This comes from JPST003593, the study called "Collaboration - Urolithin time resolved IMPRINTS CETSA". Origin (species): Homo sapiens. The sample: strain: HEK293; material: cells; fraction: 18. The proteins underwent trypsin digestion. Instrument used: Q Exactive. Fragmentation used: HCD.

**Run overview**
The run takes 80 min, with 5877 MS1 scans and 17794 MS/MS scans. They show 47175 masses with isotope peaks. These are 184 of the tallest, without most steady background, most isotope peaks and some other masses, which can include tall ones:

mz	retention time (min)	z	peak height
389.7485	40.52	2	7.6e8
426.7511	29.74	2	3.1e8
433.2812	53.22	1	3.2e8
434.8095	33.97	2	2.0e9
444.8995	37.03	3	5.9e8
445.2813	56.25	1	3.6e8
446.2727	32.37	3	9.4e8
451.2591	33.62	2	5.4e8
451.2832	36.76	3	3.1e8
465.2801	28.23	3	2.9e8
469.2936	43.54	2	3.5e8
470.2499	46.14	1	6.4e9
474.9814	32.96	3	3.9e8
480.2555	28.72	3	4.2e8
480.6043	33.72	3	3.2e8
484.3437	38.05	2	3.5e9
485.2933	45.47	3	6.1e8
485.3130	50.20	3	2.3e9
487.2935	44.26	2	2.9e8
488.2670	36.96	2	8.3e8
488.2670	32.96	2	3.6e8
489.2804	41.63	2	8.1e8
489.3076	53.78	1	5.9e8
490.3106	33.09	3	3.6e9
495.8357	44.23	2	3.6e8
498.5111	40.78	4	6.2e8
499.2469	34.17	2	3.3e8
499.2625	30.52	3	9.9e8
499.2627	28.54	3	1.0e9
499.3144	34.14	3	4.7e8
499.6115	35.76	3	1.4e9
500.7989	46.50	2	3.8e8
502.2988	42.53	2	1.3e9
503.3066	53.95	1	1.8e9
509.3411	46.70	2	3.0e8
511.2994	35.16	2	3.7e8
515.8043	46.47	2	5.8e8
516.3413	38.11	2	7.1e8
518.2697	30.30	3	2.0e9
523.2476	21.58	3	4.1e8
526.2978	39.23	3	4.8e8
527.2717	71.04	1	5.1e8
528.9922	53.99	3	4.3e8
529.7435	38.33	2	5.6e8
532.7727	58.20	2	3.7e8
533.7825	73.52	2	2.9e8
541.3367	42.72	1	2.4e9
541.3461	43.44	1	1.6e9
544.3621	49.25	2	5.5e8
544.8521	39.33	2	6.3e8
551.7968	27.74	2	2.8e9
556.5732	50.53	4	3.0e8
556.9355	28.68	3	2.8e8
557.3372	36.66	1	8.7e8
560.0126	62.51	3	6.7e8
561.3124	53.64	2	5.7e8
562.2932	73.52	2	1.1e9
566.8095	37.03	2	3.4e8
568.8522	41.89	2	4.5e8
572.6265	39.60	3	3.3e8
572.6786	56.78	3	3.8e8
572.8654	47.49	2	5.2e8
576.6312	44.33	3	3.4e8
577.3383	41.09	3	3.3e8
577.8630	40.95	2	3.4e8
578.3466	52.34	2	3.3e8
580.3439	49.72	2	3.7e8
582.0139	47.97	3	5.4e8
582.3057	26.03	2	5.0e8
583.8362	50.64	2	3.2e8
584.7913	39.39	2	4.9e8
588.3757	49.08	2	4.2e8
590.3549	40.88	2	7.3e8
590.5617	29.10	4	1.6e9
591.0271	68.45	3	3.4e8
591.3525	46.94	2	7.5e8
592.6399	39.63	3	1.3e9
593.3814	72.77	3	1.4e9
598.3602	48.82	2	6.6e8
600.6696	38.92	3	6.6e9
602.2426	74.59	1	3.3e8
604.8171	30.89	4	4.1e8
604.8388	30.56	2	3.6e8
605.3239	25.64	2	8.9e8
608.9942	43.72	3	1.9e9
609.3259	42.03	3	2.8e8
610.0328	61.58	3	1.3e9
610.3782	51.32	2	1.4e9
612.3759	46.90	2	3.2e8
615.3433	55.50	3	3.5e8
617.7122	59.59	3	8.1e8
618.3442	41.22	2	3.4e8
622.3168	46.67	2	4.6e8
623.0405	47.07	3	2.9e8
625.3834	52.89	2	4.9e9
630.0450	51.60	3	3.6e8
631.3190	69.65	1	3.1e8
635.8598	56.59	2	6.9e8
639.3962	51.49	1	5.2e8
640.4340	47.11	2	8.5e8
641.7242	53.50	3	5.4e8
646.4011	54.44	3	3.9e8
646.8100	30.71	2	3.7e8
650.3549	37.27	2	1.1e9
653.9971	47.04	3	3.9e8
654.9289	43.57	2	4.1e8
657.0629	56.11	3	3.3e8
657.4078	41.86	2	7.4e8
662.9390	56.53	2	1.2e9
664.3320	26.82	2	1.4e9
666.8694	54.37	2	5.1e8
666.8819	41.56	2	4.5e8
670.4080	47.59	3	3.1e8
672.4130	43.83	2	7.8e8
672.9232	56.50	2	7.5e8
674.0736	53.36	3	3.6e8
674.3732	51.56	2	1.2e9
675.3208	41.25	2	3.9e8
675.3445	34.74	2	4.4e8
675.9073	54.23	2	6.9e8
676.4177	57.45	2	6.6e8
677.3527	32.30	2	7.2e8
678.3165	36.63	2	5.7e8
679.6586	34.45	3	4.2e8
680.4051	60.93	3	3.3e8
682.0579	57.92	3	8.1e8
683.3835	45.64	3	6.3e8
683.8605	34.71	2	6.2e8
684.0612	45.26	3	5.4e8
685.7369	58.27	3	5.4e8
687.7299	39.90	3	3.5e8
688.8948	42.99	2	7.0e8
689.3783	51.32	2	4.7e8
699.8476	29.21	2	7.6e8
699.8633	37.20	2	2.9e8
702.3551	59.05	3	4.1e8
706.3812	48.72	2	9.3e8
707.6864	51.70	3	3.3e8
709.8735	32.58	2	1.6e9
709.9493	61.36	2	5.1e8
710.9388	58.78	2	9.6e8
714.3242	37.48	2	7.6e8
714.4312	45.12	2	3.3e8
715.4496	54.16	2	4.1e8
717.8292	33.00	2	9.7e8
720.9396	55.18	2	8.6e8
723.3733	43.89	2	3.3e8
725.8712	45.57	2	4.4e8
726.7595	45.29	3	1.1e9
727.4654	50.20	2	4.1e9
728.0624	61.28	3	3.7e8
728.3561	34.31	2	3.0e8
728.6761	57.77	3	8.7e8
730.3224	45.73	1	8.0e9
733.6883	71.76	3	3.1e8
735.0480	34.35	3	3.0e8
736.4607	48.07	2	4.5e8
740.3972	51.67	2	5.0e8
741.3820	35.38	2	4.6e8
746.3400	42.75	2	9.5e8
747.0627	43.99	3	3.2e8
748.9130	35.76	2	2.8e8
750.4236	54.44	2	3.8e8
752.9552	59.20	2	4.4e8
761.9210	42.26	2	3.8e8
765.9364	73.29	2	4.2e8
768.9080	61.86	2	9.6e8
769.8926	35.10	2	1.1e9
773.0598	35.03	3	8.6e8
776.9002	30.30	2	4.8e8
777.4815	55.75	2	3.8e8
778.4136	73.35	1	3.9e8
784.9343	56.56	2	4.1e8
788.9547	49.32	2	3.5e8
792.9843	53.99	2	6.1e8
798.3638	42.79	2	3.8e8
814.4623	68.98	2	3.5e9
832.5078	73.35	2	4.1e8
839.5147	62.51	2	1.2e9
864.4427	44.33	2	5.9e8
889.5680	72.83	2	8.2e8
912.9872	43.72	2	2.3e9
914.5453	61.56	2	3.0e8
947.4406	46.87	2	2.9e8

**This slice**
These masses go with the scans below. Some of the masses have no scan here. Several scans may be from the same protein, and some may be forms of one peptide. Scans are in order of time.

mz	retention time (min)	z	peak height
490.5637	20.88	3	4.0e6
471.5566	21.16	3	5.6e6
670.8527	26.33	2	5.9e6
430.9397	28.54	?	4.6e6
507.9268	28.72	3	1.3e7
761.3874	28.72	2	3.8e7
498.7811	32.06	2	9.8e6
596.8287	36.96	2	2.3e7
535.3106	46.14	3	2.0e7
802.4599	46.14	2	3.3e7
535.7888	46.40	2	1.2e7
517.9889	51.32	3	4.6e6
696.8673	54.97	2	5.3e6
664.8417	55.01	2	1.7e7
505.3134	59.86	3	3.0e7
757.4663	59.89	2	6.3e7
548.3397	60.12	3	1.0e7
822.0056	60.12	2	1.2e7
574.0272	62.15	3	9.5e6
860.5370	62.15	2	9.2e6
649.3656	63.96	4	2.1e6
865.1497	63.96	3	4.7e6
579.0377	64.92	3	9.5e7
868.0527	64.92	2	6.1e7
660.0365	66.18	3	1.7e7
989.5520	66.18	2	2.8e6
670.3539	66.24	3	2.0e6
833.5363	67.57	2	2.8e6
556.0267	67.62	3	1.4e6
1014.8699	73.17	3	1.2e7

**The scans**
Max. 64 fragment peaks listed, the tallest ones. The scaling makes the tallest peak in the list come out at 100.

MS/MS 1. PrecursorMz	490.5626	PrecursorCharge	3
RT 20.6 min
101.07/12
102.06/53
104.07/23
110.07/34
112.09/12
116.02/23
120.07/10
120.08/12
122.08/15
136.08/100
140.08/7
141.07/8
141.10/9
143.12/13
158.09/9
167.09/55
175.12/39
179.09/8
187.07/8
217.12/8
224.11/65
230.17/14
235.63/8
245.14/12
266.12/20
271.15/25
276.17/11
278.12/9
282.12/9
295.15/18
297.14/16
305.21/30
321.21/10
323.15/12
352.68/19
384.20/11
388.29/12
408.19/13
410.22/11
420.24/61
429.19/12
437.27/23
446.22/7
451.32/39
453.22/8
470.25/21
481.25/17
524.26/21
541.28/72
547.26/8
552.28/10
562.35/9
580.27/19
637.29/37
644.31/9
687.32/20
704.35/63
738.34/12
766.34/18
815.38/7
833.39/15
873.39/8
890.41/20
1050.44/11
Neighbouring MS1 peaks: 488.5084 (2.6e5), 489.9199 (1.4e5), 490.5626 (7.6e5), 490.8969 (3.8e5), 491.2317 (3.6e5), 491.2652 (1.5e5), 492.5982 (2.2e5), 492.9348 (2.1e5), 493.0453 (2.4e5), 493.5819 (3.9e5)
Rank 1: (+304.21)-DC(+57.02)GEYAH(+57.02)TR (0.90)
Peak annotations:
136.08: imm(Y)
541.28: y4
704.35: y5
420.24: b1
102.06: imm(E)
175.12: y1
637.29: b3
110.07: imm(H)
305.21: intact tag
271.15: y4^2
470.25: y3
524.26: y4-NH3
890.41: y7
266.12: AH(+57.02) internal
687.32: y5-NH3
580.27: b2
352.68: y5^2
766.34: b4
833.39: y6
408.19: y6-H2O^2
112.09: imm(R-NH3)
429.19: YAH(+57.02) internal
738.34: a4
1050.44: y8
276.17: y2
552.28: a2
158.09: y1-NH3
235.63: y3^2
187.07: GE internal
873.39: y7-NH3
453.22: y3-NH3
815.38: y6-H2O

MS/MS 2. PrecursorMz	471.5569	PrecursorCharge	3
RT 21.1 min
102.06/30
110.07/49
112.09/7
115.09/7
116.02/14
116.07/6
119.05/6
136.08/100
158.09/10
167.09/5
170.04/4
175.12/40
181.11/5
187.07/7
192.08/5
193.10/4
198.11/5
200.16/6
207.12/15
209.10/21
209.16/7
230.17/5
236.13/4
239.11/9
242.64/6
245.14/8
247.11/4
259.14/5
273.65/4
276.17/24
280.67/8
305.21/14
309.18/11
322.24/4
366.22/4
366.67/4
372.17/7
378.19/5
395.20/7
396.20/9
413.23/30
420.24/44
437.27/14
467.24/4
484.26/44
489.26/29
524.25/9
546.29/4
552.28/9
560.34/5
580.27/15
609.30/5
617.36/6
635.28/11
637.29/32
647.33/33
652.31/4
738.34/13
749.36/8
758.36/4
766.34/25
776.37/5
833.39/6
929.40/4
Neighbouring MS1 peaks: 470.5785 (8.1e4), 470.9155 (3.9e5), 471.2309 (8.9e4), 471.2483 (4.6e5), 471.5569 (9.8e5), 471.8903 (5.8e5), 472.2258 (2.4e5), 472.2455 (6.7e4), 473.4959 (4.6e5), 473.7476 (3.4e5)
Against scan 1, this peptide measures about 57.02 Da lighter. Shared peaks include scan 1's b1, b2, b3, b4, y1 and y2. Shifted by that mass, divided by the ion's charge: scan 1's y3 to 413.23, y3^2 to 207.12, y4 to 484.26, y4^2 to 242.64, y5 to 647.33.
Rank 1: (+304.21)-DC(+57.02)GEYAHTR (0.99)
Peak annotations:
136.08: imm(Y)
110.07: imm(H)
420.24: b1
484.26: y4
175.12: y1
647.33: y5
637.29: b3
413.23: y3
102.06: imm(E)
766.34: b4
276.17: y2
209.10: AH internal
580.27: b2
207.12: y3^2
305.21: intact tag
738.34: a4
158.09: y1-NH3
239.11: HT internal
396.20: y3-NH3
552.28: a2
372.17: YAH internal
187.07: GE internal
112.09: imm(R-NH3)
833.39: y7
242.64: y4^2
198.11: y3-H2O^2
609.30: a3
259.14: y2-NH3
181.11: AH-CO internal
776.37: y6
467.24: y4-NH3
758.36: y6-H2O
929.40: b5

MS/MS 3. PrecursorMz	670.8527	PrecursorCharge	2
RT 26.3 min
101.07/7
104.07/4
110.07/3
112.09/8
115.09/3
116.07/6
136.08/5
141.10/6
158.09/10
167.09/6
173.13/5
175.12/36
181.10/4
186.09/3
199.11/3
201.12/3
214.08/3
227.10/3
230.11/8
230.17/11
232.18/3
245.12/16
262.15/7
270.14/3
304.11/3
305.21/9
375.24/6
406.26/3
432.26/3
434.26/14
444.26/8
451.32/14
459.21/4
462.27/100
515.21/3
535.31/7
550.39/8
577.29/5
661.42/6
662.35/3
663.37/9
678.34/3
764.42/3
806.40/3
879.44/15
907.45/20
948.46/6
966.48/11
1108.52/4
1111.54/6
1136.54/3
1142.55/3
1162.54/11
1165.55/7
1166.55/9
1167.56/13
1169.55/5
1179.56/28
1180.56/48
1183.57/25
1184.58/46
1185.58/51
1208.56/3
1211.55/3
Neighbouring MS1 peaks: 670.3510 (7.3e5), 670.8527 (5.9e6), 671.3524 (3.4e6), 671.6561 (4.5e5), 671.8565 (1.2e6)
Rank 1: (+304.21)-ETQTDSISR (0.99)
Peak annotations:
462.27: y4
175.12: y1
907.45: y8
245.12: y2-NH3
879.44: b5
434.26: b1
966.48: b6
158.09: y1-NH3
663.37: b3
305.21: intact tag
444.26: y4-H2O
230.11: TQ internal
112.09: imm(R-NH3)
262.15: y2
535.31: b2
101.07: imm(Q)
375.24: y3
948.46: b6-H2O
577.29: y5
173.13: SI-CO internal
201.12: SI internal
806.40: y7
304.11: TDS internal
764.42: b4
406.26: a1
678.34: y6

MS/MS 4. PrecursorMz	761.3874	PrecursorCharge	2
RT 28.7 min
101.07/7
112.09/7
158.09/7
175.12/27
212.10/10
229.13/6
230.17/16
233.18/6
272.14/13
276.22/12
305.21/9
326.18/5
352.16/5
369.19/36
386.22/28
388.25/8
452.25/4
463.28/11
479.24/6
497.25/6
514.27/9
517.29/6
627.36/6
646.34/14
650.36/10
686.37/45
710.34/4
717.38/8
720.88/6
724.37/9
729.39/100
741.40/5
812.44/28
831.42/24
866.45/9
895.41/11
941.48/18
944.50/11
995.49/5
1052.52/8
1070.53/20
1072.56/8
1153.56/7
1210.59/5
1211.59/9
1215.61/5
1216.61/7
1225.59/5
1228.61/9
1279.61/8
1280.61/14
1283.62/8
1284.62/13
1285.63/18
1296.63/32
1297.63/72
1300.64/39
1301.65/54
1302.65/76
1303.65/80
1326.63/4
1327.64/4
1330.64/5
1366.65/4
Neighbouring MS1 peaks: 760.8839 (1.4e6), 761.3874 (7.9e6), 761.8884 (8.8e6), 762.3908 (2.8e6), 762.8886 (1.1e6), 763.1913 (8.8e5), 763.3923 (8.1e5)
Rank 1: (+304.21)-M(+15.99)EEANIQPNR (0.99)
Peak annotations:
729.39: prec-CH4SO^2
369.19: y3-NH3
812.44: y7
386.22: y3
175.12: y1
831.42: b5-CH4SO
1070.53: y9
941.48: y8
646.34: b3-CH4SO
272.14: y2-NH3
895.41: b5
944.50: b6-CH4SO
514.27: y4
305.21: intact tag
724.37: y6-NH3
1052.52: y9-H2O
1072.56: b7-CH4SO
717.38: b4-CH4SO
1216.61: b8-H2O+i
112.09: imm(R-NH3)
158.09: y1-NH3
101.07: imm(Q)
627.36: y5
517.29: b2-CH4SO
497.25: y4-NH3
1215.61: b8-H2O
741.40: y6
1330.64: b9-NH3
452.25: b1
710.34: b3

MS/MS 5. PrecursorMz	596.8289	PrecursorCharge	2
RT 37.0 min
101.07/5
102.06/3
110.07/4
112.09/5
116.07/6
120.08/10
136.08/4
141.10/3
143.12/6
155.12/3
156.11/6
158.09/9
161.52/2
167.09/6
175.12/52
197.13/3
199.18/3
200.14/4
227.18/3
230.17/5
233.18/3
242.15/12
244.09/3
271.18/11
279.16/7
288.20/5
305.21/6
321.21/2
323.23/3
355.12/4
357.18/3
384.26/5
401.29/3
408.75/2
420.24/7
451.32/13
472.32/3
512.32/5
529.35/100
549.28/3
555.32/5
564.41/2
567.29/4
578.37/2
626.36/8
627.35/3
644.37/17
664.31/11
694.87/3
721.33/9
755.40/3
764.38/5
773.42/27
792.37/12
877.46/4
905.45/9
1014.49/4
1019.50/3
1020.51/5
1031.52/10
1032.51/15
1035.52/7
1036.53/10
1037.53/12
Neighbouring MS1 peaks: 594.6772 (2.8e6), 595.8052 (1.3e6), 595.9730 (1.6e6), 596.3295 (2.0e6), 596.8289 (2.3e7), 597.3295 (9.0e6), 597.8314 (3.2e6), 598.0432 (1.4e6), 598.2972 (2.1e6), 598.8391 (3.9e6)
Rank 1: (+304.21)-DEN(+0.98)GALIR (0.99)
Peak annotations:
529.35: y5
175.12: y1
773.42: y7
644.37: y6
242.15: GAL internal
792.37: b5
664.31: b3
271.18: y2-NH3
158.09: y1-NH3
721.33: b4
905.45: b6
420.24: b1
305.21: intact tag
764.38: a5
112.09: imm(R-NH3)
384.26: y3-NH3
512.32: y5-NH3
288.20: y2
877.46: a6
244.09: N(+0.98)GA internal
401.29: y3
549.28: b2
357.18: N(+0.98)GAL internal
199.18: LI-CO internal
627.35: y6-NH3
102.06: imm(E)
227.18: LI internal
472.32: y4
755.40: y7-H2O

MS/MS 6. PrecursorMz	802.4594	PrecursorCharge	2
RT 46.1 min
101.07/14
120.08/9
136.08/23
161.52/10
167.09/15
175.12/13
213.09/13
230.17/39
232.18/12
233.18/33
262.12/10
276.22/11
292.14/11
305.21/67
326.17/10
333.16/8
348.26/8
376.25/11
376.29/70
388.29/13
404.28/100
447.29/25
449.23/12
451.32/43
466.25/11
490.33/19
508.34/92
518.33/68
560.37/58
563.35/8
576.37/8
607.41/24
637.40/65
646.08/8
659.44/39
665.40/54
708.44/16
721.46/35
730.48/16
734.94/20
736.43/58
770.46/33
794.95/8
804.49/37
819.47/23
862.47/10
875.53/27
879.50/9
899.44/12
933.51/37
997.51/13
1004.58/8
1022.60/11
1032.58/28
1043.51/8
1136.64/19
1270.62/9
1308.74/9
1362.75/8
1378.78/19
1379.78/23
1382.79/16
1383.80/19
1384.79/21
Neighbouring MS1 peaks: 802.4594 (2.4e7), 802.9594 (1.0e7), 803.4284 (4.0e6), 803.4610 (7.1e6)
Rank 1: (+304.21)-VNFAM(+15.99)NVGK(+304.21) (0.99)
Peak annotations:
404.28: b1
508.34: y2
376.29: a1
518.33: b2
305.21: intact tag
637.40: a3
736.43: b4
665.40: b3
451.32: y1
933.51: b6-CH4SO
804.49: y5-CH4SO
721.46: y4
770.46: prec-CH4SO^2
1032.58: b7-CH4SO
875.53: y6-CH4SO
607.41: y3
819.47: b5-CH4SO
490.33: a2
1136.64: y8-CH4SO
708.44: a4
997.51: b6
1022.60: y7-CH4SO
262.12: NF internal
120.08: imm(F)
333.16: NFA internal

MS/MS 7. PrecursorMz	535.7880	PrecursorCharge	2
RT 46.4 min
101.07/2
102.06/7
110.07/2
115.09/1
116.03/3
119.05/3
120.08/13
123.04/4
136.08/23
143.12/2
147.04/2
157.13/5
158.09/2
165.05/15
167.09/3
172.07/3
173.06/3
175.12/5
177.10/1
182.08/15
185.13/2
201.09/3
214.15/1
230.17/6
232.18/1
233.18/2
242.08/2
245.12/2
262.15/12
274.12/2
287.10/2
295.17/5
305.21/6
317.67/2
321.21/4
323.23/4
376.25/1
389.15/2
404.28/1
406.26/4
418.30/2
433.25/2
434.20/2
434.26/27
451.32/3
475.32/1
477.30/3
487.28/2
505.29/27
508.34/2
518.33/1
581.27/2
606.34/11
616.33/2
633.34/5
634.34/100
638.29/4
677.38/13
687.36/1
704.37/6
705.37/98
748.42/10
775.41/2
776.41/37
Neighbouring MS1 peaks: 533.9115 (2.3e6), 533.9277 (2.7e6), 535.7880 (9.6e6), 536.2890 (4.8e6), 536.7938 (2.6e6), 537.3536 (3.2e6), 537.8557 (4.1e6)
Rank 1: (+304.21)-EAEAAIY (0.99)
Peak annotations:
634.34: b3
705.37: b4
776.41: b5
505.29: b2
434.26: b1
136.08: imm(Y)
182.08: y1
677.38: a4
606.34: a3
748.42: a5
102.06: imm(E)
305.21: intact tag
157.13: AI-CO internal
295.17: y2
406.26: a1
201.09: AE internal
477.30: a2
487.28: b2-H2O
185.13: AI internal
616.33: b3-H2O
687.36: b4-H2O

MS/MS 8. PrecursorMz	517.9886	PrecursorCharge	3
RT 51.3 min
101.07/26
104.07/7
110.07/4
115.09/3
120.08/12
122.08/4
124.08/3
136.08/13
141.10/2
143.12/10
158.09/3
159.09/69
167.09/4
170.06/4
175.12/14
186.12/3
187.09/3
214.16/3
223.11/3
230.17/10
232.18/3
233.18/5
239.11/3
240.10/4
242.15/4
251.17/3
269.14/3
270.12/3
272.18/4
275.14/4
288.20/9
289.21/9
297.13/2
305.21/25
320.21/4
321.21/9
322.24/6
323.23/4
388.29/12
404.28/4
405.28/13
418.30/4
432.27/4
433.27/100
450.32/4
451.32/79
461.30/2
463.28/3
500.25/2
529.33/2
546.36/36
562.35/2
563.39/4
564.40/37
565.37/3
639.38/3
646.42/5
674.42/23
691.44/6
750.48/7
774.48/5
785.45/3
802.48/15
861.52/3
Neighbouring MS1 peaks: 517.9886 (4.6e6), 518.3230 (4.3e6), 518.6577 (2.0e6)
Rank 1: (+304.21)-QIQQWIK(+304.21) (0.99)
Peak annotations:
433.27: b1
451.32: y1
159.09: imm(W)
564.40: y2
546.36: b2
101.07: imm(Q)
305.21: intact tag
674.42: b3
802.48: b4
405.28: a1
750.48: y3
646.42: a3
774.48: a4
242.15: IQ internal
861.52: y4-NH3
214.16: IQ-CO internal
785.45: b4-NH3
529.33: b2-NH3

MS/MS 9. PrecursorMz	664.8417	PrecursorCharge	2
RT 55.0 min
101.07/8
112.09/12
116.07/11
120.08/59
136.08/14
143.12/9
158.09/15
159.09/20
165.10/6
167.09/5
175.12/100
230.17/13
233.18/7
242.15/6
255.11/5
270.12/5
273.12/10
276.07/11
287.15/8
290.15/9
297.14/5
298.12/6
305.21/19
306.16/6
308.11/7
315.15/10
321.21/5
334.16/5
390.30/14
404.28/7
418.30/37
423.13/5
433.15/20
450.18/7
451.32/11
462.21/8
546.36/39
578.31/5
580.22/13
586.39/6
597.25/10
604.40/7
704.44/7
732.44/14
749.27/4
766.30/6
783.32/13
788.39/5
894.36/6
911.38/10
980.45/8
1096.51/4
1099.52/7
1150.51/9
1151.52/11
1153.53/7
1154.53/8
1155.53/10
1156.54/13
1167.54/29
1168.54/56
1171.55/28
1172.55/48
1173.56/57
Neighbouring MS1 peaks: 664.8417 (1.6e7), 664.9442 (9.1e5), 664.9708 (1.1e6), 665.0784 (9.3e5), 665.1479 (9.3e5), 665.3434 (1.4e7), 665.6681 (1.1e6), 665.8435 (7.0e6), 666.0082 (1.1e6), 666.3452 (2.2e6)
Rank 1: (+304.21)-LQWFC(+57.02)DR (0.99)
Peak annotations:
175.12: y1
120.08: imm(F)
546.36: b2
418.30: b1
159.09: imm(W)
433.15: y3-NH3
305.21: intact tag
158.09: y1-NH3
732.44: b3
390.30: a1
783.32: y5
580.22: y4-NH3
112.09: imm(R-NH3)
276.07: C(+57.02)D internal
315.15: QW internal
273.12: y2-NH3
911.38: y6
597.25: y4
290.15: y2
101.07: imm(Q)
462.21: QWF internal
287.15: QW-CO internal
308.11: FC(+57.02) internal
450.18: y3
704.44: a3
766.30: y5-NH3
894.36: y6-NH3
306.16: WF-CO internal
423.13: FC(+57.02)D internal
334.16: WF internal

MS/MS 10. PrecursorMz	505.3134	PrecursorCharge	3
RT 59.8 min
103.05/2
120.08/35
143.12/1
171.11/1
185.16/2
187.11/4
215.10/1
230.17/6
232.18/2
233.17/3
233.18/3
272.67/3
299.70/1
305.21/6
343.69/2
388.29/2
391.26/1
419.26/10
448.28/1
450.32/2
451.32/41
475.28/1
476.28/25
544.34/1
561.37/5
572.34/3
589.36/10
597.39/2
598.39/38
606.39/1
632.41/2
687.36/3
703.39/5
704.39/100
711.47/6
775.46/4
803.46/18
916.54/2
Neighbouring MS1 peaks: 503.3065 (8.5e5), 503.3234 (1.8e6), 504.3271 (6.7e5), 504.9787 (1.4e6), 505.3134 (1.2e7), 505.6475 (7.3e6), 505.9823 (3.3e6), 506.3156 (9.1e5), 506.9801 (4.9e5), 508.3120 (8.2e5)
Rank 1: (+304.21)-NGLDVLFK(+304.21) (0.99)
Peak annotations:
704.39: b4
451.32: y1
598.39: y2
120.08: imm(F)
476.28: b2
803.46: b5
589.36: b3
419.26: b1
305.21: intact tag
711.47: y3
561.37: a3
775.46: a5
187.11: DV-CO internal
687.36: b4-NH3
572.34: b3-NH3
916.54: b6
299.70: y2^2
215.10: DV internal
143.12: GL-CO internal
171.11: GL internal
391.26: a1
448.28: a2

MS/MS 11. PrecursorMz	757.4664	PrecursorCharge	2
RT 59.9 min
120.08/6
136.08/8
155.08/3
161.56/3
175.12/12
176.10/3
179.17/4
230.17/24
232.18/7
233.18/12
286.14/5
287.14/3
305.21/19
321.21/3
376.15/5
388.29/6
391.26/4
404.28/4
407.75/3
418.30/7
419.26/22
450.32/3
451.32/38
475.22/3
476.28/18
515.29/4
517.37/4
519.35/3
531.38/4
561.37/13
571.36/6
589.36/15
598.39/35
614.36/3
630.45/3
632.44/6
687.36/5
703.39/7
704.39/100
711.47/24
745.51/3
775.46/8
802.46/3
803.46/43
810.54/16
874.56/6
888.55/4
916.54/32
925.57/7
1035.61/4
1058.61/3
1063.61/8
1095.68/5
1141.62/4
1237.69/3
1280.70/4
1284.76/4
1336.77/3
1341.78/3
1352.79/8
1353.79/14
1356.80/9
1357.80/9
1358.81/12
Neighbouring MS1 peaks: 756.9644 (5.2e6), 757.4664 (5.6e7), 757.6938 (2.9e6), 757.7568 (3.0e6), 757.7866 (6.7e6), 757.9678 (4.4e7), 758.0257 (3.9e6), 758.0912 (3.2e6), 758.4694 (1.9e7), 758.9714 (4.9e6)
The same neutral mass as scan 10, at another charge and at about the same time. Shared peaks include that scan's b2, b3, b4, b5, b6, y1, y2 and y3.
Rank 1: (+304.21)-NGLDVLFK(+304.21) (0.99)
Peak annotations:
704.39: b4
803.46: b5
451.32: y1
598.39: y2
916.54: b6
711.47: y3
419.26: b1
305.21: intact tag
476.28: b2
810.54: y4
589.36: b3
561.37: a3
775.46: a5
1063.61: b7
925.57: y5
120.08: imm(F)
571.36: b3-H2O
687.36: b4-NH3
286.14: GLD internal
1095.68: y7
1035.61: a7
391.26: a1
888.55: a6

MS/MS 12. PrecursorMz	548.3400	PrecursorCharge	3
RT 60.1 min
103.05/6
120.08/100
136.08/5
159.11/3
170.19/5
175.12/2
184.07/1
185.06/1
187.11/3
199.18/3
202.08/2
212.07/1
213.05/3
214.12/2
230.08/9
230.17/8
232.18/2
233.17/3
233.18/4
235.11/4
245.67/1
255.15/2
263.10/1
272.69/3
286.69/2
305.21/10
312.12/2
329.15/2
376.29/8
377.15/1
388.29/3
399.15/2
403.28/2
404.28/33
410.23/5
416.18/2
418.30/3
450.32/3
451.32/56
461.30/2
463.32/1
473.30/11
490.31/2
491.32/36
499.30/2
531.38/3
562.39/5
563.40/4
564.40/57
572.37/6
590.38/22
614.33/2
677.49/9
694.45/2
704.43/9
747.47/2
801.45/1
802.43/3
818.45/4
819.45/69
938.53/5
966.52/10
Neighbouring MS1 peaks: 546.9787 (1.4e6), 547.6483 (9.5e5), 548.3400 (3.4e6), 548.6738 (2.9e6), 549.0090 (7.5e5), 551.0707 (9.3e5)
Rank 1: (+304.21)-VSVNDFIIK(+304.21) (0.99)
Peak annotations:
120.08: imm(F)
819.45: b5
564.40: y2
451.32: y1
491.32: b2
404.28: b1
590.38: b3
473.30: b2-H2O
966.52: b6
305.21: intact tag
704.43: b4
230.08: ND internal
677.49: y3
376.29: a1
572.37: b3-H2O
562.39: a3
938.53: a6
235.11: DF-CO internal
159.11: SV-CO internal
187.11: SV internal
802.43: b5-NH3
329.15: VND internal
214.12: VN internal
202.08: ND-CO internal
416.18: SVND internal
463.32: a2
377.15: NDF internal
263.10: DF internal
801.45: b5-H2O

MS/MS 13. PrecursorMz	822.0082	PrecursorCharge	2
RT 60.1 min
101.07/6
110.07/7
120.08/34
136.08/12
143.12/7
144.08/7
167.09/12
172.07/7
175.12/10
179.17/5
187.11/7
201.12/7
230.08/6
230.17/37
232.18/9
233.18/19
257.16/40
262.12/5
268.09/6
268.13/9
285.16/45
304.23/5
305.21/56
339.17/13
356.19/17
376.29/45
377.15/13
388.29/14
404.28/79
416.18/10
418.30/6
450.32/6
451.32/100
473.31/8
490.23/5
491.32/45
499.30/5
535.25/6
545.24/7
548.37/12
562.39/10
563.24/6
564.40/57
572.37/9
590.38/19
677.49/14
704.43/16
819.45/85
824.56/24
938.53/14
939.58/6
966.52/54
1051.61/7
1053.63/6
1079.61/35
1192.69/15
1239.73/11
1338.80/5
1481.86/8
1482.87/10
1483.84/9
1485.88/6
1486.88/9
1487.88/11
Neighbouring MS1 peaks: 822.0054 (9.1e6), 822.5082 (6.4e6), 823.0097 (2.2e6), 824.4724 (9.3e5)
Same neutral mass as scan 12, at another charge and at about the same time. Shared peaks include that scan's b2, b3, b4, b5, b6, y1, y2 and y3.
Rank 1: (+304.21)-VSVNDFIIK(+304.21) (0.99)
Peak annotations:
451.32: y1
819.45: b5
404.28: b1
564.40: y2
305.21: intact tag
966.52: b6
491.32: b2
376.29: a1
1079.61: b7
120.08: imm(F)
824.56: y4
590.38: b3
704.43: b4
1192.69: b8
677.49: y3
938.53: a6
377.15: NDF internal
1239.73: y8
416.18: SVND internal
562.39: a3
572.37: b3-H2O
473.31: b2-H2O
187.11: SV internal
1051.61: a7
1053.63: y6
230.08: ND internal
939.58: y5
490.23: NDFI internal

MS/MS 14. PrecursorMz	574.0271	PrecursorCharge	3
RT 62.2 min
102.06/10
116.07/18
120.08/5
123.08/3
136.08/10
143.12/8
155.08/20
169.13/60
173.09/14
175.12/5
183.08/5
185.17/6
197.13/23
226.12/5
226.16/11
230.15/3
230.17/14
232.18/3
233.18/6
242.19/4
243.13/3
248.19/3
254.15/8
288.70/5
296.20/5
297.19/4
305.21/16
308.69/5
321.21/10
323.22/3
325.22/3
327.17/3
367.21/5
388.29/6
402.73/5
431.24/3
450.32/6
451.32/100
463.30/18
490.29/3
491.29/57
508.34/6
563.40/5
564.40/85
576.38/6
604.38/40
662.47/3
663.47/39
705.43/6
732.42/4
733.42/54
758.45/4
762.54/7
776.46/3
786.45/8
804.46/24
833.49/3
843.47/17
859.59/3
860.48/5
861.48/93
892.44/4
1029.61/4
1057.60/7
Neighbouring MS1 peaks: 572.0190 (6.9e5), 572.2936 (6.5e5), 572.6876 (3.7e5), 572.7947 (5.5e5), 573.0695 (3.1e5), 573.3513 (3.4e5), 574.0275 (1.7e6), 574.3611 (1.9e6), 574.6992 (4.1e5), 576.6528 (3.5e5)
Rank 1: (+304.21)-WIEAGPVVLK(+304.21) (0.99)
Peak annotations:
451.32: y1
861.48: b5
564.40: y2
169.13: PV-CO internal
491.29: b1
733.42: b3
604.38: b2
663.47: y3
804.46: b4
197.13: PV internal
155.08: GP internal
463.30: a1
843.47: b5-H2O
305.21: intact tag
102.06: imm(E)
254.15: GPV internal
786.45: b4-H2O
1057.60: b7
762.54: y4
576.38: a2
705.43: a3
296.20: PVV internal
226.12: AGP internal
1029.61: a7
776.46: a4
833.49: a5
859.59: y5
243.13: IE internal

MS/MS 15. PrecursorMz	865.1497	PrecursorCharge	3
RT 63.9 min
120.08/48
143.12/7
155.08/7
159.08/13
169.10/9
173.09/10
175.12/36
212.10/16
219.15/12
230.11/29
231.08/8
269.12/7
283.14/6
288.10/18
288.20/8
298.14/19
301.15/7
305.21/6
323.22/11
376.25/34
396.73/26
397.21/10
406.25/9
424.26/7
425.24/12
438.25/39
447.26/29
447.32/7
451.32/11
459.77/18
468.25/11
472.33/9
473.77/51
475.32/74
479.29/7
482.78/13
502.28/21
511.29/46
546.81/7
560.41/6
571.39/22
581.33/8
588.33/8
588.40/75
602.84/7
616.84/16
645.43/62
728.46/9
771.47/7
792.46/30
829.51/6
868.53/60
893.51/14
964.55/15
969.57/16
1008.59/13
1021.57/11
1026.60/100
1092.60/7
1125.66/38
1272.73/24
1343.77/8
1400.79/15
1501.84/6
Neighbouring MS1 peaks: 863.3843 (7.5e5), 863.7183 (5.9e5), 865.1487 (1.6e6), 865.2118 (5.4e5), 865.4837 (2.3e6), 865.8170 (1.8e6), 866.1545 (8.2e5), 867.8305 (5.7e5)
Rank 1: (+304.21)-AVIGM(+15.99)TAGATGAFVGTPAEVALIR (0.99)
Peak annotations:
1026.60: y10
588.40: b3
475.32: b2
645.43: b4
868.53: y8
120.08: imm(F)
1125.66: y11
175.12: y1
376.25: b1
792.46: b5
230.11: TAG internal
1272.73: y12
571.39: y5
298.14: PAE internal
212.10: TAG-H2O internal
969.57: y9
1400.79: y14
964.55: b7
893.51: b6
159.08: TG internal
1008.59: y10-H2O
468.25: PAEVA internal
1021.57: b8
173.09: TA internal
397.21: PAEV internal
169.10: PA internal
472.33: y4
728.46: b5-CH4SO
581.33: PAEVAL internal
1343.77: y13
288.20: y2
1092.60: b9
155.08: TA-H2O internal
447.32: a2
301.15: TAGA internal
771.47: y7
305.21: intact tag
829.51: b6-CH4SO
1501.84: y15
560.41: a3

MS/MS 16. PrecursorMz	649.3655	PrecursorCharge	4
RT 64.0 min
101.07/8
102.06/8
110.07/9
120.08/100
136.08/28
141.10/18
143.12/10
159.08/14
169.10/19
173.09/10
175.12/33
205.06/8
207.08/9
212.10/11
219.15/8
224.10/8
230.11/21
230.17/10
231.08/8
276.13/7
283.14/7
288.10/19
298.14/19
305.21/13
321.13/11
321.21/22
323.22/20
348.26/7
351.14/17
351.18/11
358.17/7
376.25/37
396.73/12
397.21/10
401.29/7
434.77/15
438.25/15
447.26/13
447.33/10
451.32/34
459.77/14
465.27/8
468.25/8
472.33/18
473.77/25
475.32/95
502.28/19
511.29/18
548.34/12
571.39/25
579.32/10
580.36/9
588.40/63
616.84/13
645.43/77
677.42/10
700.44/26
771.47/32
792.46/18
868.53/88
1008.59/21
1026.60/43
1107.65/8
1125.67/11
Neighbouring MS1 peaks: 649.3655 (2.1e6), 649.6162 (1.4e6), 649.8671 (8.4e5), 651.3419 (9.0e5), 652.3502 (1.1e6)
Rank 1: (+304.21)-AVIGM(+15.99)TAGATGAFVGTPAEVALIR as its M+1 isotope (0.99)
Peak annotations:
120.08: imm(F)
475.32: b2
868.53: y8
645.43: b4
588.40: b3
1026.60: y10
376.25: b1
175.12: y1
771.47: y7
700.44: y6
571.39: y5
230.11: TAG internal
1008.59: y10-H2O
169.10: PA internal
298.14: PAE internal
141.10: PA-CO internal
472.33: y4
792.46: b5
434.77: y8^2
159.08: TG internal
305.21: intact tag
1125.67: y11
212.10: TAG-H2O internal
447.33: a2
397.21: PAEV internal
173.09: TA internal
1107.65: y11-H2O
102.06: imm(E)
468.25: PAEVA internal
205.06: GM(+15.99) internal
276.13: GAF internal
348.26: a1
401.29: y3

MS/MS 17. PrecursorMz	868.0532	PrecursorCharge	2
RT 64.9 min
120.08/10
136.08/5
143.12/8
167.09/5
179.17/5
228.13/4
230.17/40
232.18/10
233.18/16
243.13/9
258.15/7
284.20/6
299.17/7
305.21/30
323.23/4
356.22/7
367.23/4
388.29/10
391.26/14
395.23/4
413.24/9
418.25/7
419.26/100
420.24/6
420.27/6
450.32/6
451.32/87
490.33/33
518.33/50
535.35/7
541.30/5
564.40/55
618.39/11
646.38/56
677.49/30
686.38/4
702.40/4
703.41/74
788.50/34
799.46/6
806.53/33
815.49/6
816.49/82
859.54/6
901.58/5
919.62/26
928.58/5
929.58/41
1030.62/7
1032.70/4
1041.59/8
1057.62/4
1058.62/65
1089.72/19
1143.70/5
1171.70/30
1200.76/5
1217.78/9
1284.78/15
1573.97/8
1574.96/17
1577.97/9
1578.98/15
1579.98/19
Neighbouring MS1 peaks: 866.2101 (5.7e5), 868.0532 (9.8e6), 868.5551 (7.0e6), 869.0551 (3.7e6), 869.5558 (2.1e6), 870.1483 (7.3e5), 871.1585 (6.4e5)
Rank 1: (+304.21)-NVQGIIEILK(+304.21) (0.99)
Peak annotations:
419.26: b1
451.32: y1
816.49: b5
703.41: b4
1058.62: b7
646.38: b3
564.40: y2
518.33: b2
929.58: b6
788.50: a5
490.33: a2
806.53: y4
677.49: y3
1171.70: b8
305.21: intact tag
919.62: y5
1089.72: y7
1284.78: b9
391.26: a1
618.39: a3
413.24: GIIE internal
243.13: IE internal
1217.78: y8
1041.59: b7-NH3
299.17: QGI internal
356.22: IIE internal
1030.62: a7
859.54: prec-NH3^2
284.20: GII internal
799.46: b5-NH3
1143.70: a8
1200.76: y8-NH3
901.58: a6
1032.70: y6
686.38: b4-NH3
228.13: VQ internal

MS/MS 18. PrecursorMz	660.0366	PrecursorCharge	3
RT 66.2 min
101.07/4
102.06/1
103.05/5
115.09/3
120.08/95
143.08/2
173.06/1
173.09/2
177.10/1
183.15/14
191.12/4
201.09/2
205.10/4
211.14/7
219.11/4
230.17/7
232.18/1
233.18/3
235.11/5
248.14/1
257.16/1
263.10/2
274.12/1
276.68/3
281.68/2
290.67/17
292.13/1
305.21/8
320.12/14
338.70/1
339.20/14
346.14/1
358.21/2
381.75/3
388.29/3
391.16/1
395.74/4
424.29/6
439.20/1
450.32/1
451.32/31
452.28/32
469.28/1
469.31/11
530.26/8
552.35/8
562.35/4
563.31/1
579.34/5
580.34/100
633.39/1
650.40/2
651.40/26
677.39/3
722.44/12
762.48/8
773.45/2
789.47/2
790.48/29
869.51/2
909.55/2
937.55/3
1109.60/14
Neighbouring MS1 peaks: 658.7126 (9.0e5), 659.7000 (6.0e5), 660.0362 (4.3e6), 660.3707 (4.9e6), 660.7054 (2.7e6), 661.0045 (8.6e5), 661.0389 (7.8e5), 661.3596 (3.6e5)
Rank 1: (+304.21)-FQPLFGDFAAEK(+304.21) (0.99)
Peak annotations:
580.34: b2
120.08: imm(F)
452.28: b1
451.32: y1
790.48: b4
651.40: y3
320.12: FGD internal
339.20: QPL internal
183.15: PL-CO internal
1109.60: b7
722.44: y4
552.35: a2
530.26: PLFGD internal
762.48: a4
305.21: intact tag
211.14: PL internal
424.29: a1
235.11: DF-CO internal
219.11: FA internal
562.35: y2-H2O
191.12: FA-CO internal
205.10: FG internal
101.07: imm(Q)
677.39: b3
937.55: b5
115.09: AA-CO internal
263.10: DF internal
143.08: AA internal
173.09: AE-CO internal
773.45: b4-NH3
358.21: PLF internal
201.09: AE internal
281.68: y2-H2O^2
909.55: a5
869.51: y5
391.16: GDFA internal
102.06: imm(E)
563.31: b2-NH3
173.06: GD internal
177.10: FG-CO internal
633.39: y3-H2O

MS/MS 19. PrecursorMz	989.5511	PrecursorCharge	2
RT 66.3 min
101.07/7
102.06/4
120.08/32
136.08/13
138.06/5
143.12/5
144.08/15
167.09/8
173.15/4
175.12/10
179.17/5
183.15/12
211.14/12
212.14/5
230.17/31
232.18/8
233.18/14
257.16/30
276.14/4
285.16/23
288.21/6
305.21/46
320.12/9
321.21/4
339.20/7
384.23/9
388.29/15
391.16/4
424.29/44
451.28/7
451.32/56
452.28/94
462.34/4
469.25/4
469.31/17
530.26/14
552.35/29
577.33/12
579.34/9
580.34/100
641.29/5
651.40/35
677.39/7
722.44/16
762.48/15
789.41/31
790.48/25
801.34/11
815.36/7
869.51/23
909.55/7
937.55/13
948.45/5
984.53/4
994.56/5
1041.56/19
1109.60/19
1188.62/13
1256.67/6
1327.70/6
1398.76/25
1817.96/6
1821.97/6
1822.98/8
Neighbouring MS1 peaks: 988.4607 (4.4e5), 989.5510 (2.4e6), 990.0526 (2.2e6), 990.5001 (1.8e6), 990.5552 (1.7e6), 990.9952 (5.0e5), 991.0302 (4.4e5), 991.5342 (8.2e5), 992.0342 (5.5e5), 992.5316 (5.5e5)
Same neutral mass as scan 18, at another charge and at about the same time. Shared peaks include scan 18's b3, b4, b5, b7, y1, y3, y4 and y5.
Rank 1: (+304.21)-FQPLFGDFAAEK(+304.21) (0.99)
Peak annotations:
580.34: b2
452.28: b1
451.32: y1
305.21: intact tag
424.29: a1
651.40: y3
120.08: imm(F)
552.35: a2
790.48: b4
869.51: y5
1041.56: y7
1109.60: b7
722.44: y4
762.48: a4
530.26: PLFGD internal
1188.62: y8
937.55: b5
183.15: PL-CO internal
211.14: PL internal
320.12: FGD internal
909.55: a5
339.20: QPL internal
101.07: imm(Q)
677.39: b3
1327.70: b9
1256.67: b8
994.56: b6
391.16: GDFA internal
984.53: y6
102.06: imm(E)

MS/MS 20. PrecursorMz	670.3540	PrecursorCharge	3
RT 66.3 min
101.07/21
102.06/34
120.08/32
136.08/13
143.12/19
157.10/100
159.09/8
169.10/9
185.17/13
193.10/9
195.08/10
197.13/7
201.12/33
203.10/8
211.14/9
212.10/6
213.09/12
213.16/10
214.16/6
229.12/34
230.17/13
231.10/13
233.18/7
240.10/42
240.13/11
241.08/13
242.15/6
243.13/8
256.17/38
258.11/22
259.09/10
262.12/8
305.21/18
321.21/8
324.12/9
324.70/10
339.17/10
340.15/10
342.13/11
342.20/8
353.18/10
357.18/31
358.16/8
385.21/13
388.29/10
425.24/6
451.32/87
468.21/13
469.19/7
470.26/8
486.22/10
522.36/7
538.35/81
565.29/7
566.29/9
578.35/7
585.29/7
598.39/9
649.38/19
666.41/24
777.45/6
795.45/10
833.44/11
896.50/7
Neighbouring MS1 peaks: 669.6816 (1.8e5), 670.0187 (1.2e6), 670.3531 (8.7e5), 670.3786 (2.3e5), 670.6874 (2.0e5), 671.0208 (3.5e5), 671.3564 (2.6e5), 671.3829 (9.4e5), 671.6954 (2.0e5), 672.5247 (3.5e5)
Rank 1: unidentified

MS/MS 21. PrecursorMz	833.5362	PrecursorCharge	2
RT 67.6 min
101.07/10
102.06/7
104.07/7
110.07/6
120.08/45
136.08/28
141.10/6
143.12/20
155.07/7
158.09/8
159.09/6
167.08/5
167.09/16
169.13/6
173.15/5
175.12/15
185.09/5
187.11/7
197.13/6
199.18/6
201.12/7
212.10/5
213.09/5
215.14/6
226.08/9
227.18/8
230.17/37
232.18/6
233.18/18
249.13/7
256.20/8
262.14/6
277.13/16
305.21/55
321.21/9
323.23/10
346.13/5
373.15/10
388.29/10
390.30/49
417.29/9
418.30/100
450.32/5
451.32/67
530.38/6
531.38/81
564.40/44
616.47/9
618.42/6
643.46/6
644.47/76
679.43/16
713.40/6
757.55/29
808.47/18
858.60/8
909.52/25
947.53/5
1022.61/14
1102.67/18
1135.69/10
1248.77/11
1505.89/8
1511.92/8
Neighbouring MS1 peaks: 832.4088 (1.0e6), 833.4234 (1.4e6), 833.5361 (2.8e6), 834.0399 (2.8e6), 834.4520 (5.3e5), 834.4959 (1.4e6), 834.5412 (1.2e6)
Rank 1: (+304.21)-ILLITEDLK(+304.21) (0.99)
Peak annotations:
418.30: b1
531.38: b2
644.47: b3
451.32: y1
305.21: intact tag
390.30: a1
564.40: y2
757.55: b4
909.52: y5
1102.67: b7
808.47: y4
679.43: y3
1022.61: y6
1248.77: y8
1135.69: y7
616.47: a3
858.60: b5
227.18: LL internal
102.06: imm(E)
199.18: LL-CO internal
215.14: IT internal
197.13: IT-H2O internal
346.13: TED internal

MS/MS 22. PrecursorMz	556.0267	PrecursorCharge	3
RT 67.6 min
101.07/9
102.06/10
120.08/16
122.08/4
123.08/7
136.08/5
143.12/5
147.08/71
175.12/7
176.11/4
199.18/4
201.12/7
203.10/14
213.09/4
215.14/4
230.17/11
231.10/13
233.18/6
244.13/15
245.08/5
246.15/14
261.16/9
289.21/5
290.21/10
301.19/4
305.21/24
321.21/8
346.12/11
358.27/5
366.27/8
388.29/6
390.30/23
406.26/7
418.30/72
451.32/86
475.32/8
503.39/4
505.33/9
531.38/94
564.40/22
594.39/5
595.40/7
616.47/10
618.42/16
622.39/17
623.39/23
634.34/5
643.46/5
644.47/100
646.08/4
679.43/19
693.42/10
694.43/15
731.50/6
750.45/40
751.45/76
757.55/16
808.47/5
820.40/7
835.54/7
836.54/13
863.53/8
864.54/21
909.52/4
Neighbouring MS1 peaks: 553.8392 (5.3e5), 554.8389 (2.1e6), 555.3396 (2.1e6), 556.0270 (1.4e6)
The same neutral mass as scan 21, at another charge and at about the same time. The peaks in common include that scan's b2, b3, b4, y1, y2, y3, y4 and y5.
Rank 1: (+304.21)-ILLITEDLK(+304.21) (0.99)
Peak annotations:
644.47: b3
531.38: b2
451.32: y1
418.30: b1
305.21: intact tag
390.30: a1
564.40: y2
679.43: y3
757.55: b4
203.10: TE-CO internal
231.10: TE internal
346.12: TED internal
102.06: imm(E)
616.47: a3
808.47: y4
245.08: ED internal
909.52: y5
215.14: IT internal
503.39: a2
213.09: TE-H2O internal

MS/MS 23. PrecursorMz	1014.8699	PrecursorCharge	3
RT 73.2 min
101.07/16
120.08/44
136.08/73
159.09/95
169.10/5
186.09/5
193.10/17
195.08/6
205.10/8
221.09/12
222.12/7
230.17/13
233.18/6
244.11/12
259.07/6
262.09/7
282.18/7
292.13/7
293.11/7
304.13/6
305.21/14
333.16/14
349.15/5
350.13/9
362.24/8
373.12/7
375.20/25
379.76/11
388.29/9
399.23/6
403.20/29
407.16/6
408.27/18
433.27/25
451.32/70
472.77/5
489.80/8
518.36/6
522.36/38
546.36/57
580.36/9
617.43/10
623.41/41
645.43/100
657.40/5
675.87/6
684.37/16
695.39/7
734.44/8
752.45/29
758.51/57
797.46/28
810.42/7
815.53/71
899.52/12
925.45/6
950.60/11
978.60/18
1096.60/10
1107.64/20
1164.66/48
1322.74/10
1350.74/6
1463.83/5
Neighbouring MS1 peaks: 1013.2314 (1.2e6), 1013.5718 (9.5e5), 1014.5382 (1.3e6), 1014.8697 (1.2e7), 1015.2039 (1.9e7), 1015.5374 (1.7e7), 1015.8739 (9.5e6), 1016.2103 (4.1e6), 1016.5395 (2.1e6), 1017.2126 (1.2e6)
Rank 1: (+304.21)-GALVLGYEGWLAGYQM(+15.99)NFETAK(+304.21) (0.99)
Peak annotations:
645.43: b4
159.09: imm(W)
136.08: imm(Y)
815.53: b6
451.32: y1
546.36: b3
758.51: b5
1164.66: b9
120.08: imm(F)
623.41: y3
522.36: y2
752.45: y4
433.27: b2
1107.64: b8
978.60: b7
193.10: GY-CO internal
101.07: imm(Q)
305.21: intact tag
221.09: GY internal
899.52: y5
244.11: GW internal
950.60: a7
1322.74: a10
617.43: a4
1096.60: y7-CH4SO
350.13: GYE internal
362.24: b1
734.44: y4-H2O
292.13: YQ internal
293.11: YE internal
262.09: M(+15.99)N internal
1350.74: b10
518.36: a3
407.16: GYEG internal
349.15: GYQ internal
1463.83: b11

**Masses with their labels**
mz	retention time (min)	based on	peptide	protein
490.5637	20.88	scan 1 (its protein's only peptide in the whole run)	(+304.21)-DC(+57.02)GEYAH(+57.02)TR	MRPS2 (rests on one peptide)
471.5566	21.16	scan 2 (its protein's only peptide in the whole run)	(+304.21)-DC(+57.02)GEYAHTR	MRPS2 (rests on one peptide)
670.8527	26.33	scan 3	(+304.21)-ETQTDSISR	PPP1R12A
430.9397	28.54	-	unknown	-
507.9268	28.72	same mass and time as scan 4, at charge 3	(+304.21)-M(+15.99)EEANIQPNR	LRPPRC
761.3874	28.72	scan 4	(+304.21)-M(+15.99)EEANIQPNR	LRPPRC
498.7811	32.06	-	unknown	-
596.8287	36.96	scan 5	(+304.21)-DEN(+0.98)GALIR	PPP1R12A (or a close relative)
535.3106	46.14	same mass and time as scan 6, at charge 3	(+304.21)-VNFAM(+15.99)NVGK(+304.21)	PKM
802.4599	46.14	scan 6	(+304.21)-VNFAM(+15.99)NVGK(+304.21)	PKM
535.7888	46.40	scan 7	(+304.21)-EAEAAIY	PKM
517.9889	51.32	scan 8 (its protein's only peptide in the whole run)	(+304.21)-QIQQWIK(+304.21)	MTIF3 (rests on one peptide)
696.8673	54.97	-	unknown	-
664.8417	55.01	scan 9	(+304.21)-LQWFC(+57.02)DR	LRPPRC
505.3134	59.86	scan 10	(+304.21)-NGLDVLFK(+304.21)	SLC25A11
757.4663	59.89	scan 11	(+304.21)-NGLDVLFK(+304.21)	SLC25A11
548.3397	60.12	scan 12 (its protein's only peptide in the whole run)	(+304.21)-VSVNDFIIK(+304.21)	PDHX (rests on one peptide)
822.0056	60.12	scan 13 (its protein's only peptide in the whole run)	(+304.21)-VSVNDFIIK(+304.21)	PDHX (rests on one peptide)
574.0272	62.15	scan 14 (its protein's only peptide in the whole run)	(+304.21)-WIEAGPVVLK(+304.21)	PTK7 (rests on one peptide)
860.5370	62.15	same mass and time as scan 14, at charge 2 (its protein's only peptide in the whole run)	(+304.21)-WIEAGPVVLK(+304.21)	PTK7 (rests on one peptide)
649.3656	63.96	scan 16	(+304.21)-AVIGM(+15.99)TAGATGAFVGTPAEVALIR as its M+1 isotope	SLC25A11
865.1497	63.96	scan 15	(+304.21)-AVIGM(+15.99)TAGATGAFVGTPAEVALIR	SLC25A11
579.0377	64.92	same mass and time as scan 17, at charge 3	(+304.21)-NVQGIIEILK(+304.21)	LRPPRC
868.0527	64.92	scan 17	(+304.21)-NVQGIIEILK(+304.21)	LRPPRC
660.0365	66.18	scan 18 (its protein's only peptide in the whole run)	(+304.21)-FQPLFGDFAAEK(+304.21)	RRS1 (rests on one peptide)
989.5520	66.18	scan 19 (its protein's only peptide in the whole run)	(+304.21)-FQPLFGDFAAEK(+304.21)	RRS1 (rests on one peptide)
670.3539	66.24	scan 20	unknown	-
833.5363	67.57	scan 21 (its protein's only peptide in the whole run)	(+304.21)-ILLITEDLK(+304.21)	PPID (rests on one peptide)
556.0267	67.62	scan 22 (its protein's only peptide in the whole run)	(+304.21)-ILLITEDLK(+304.21)	PPID (rests on one peptide)
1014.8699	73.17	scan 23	(+304.21)-GALVLGYEGWLAGYQM(+15.99)NFETAK(+304.21)	VDAC1

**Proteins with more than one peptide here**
- Scans 3 and 5: 2 peptides of Protein phosphatase 1 regulatory subunit 12A (PPP1R12A, O14974). These scans cover residues 881-889 and 1016-1023 of its 1030 residues. 1 of the peptides could also come from a close relative.
- Scans 4, 9 and 17: 3 peptides of Leucine-rich PPR motif-containing protein, mitochondrial (LRPPRC, P42704). These scans cover residues 188-197, 454-463 and 923-929 of its 1394 residues.
- Scans 6 and 7: 2 peptides of Pyruvate kinase PKM (PKM, P14618). These scans cover residues 384-390 and 490-498 of its 531 residues.
- Scans 10, 11, 15 and 16: 2 peptides of Mitochondrial 2-oxoglutarate/malate carrier protein (SLC25A11, Q02978). These scans cover residues 123-146 and 261-268 of its 314 residues.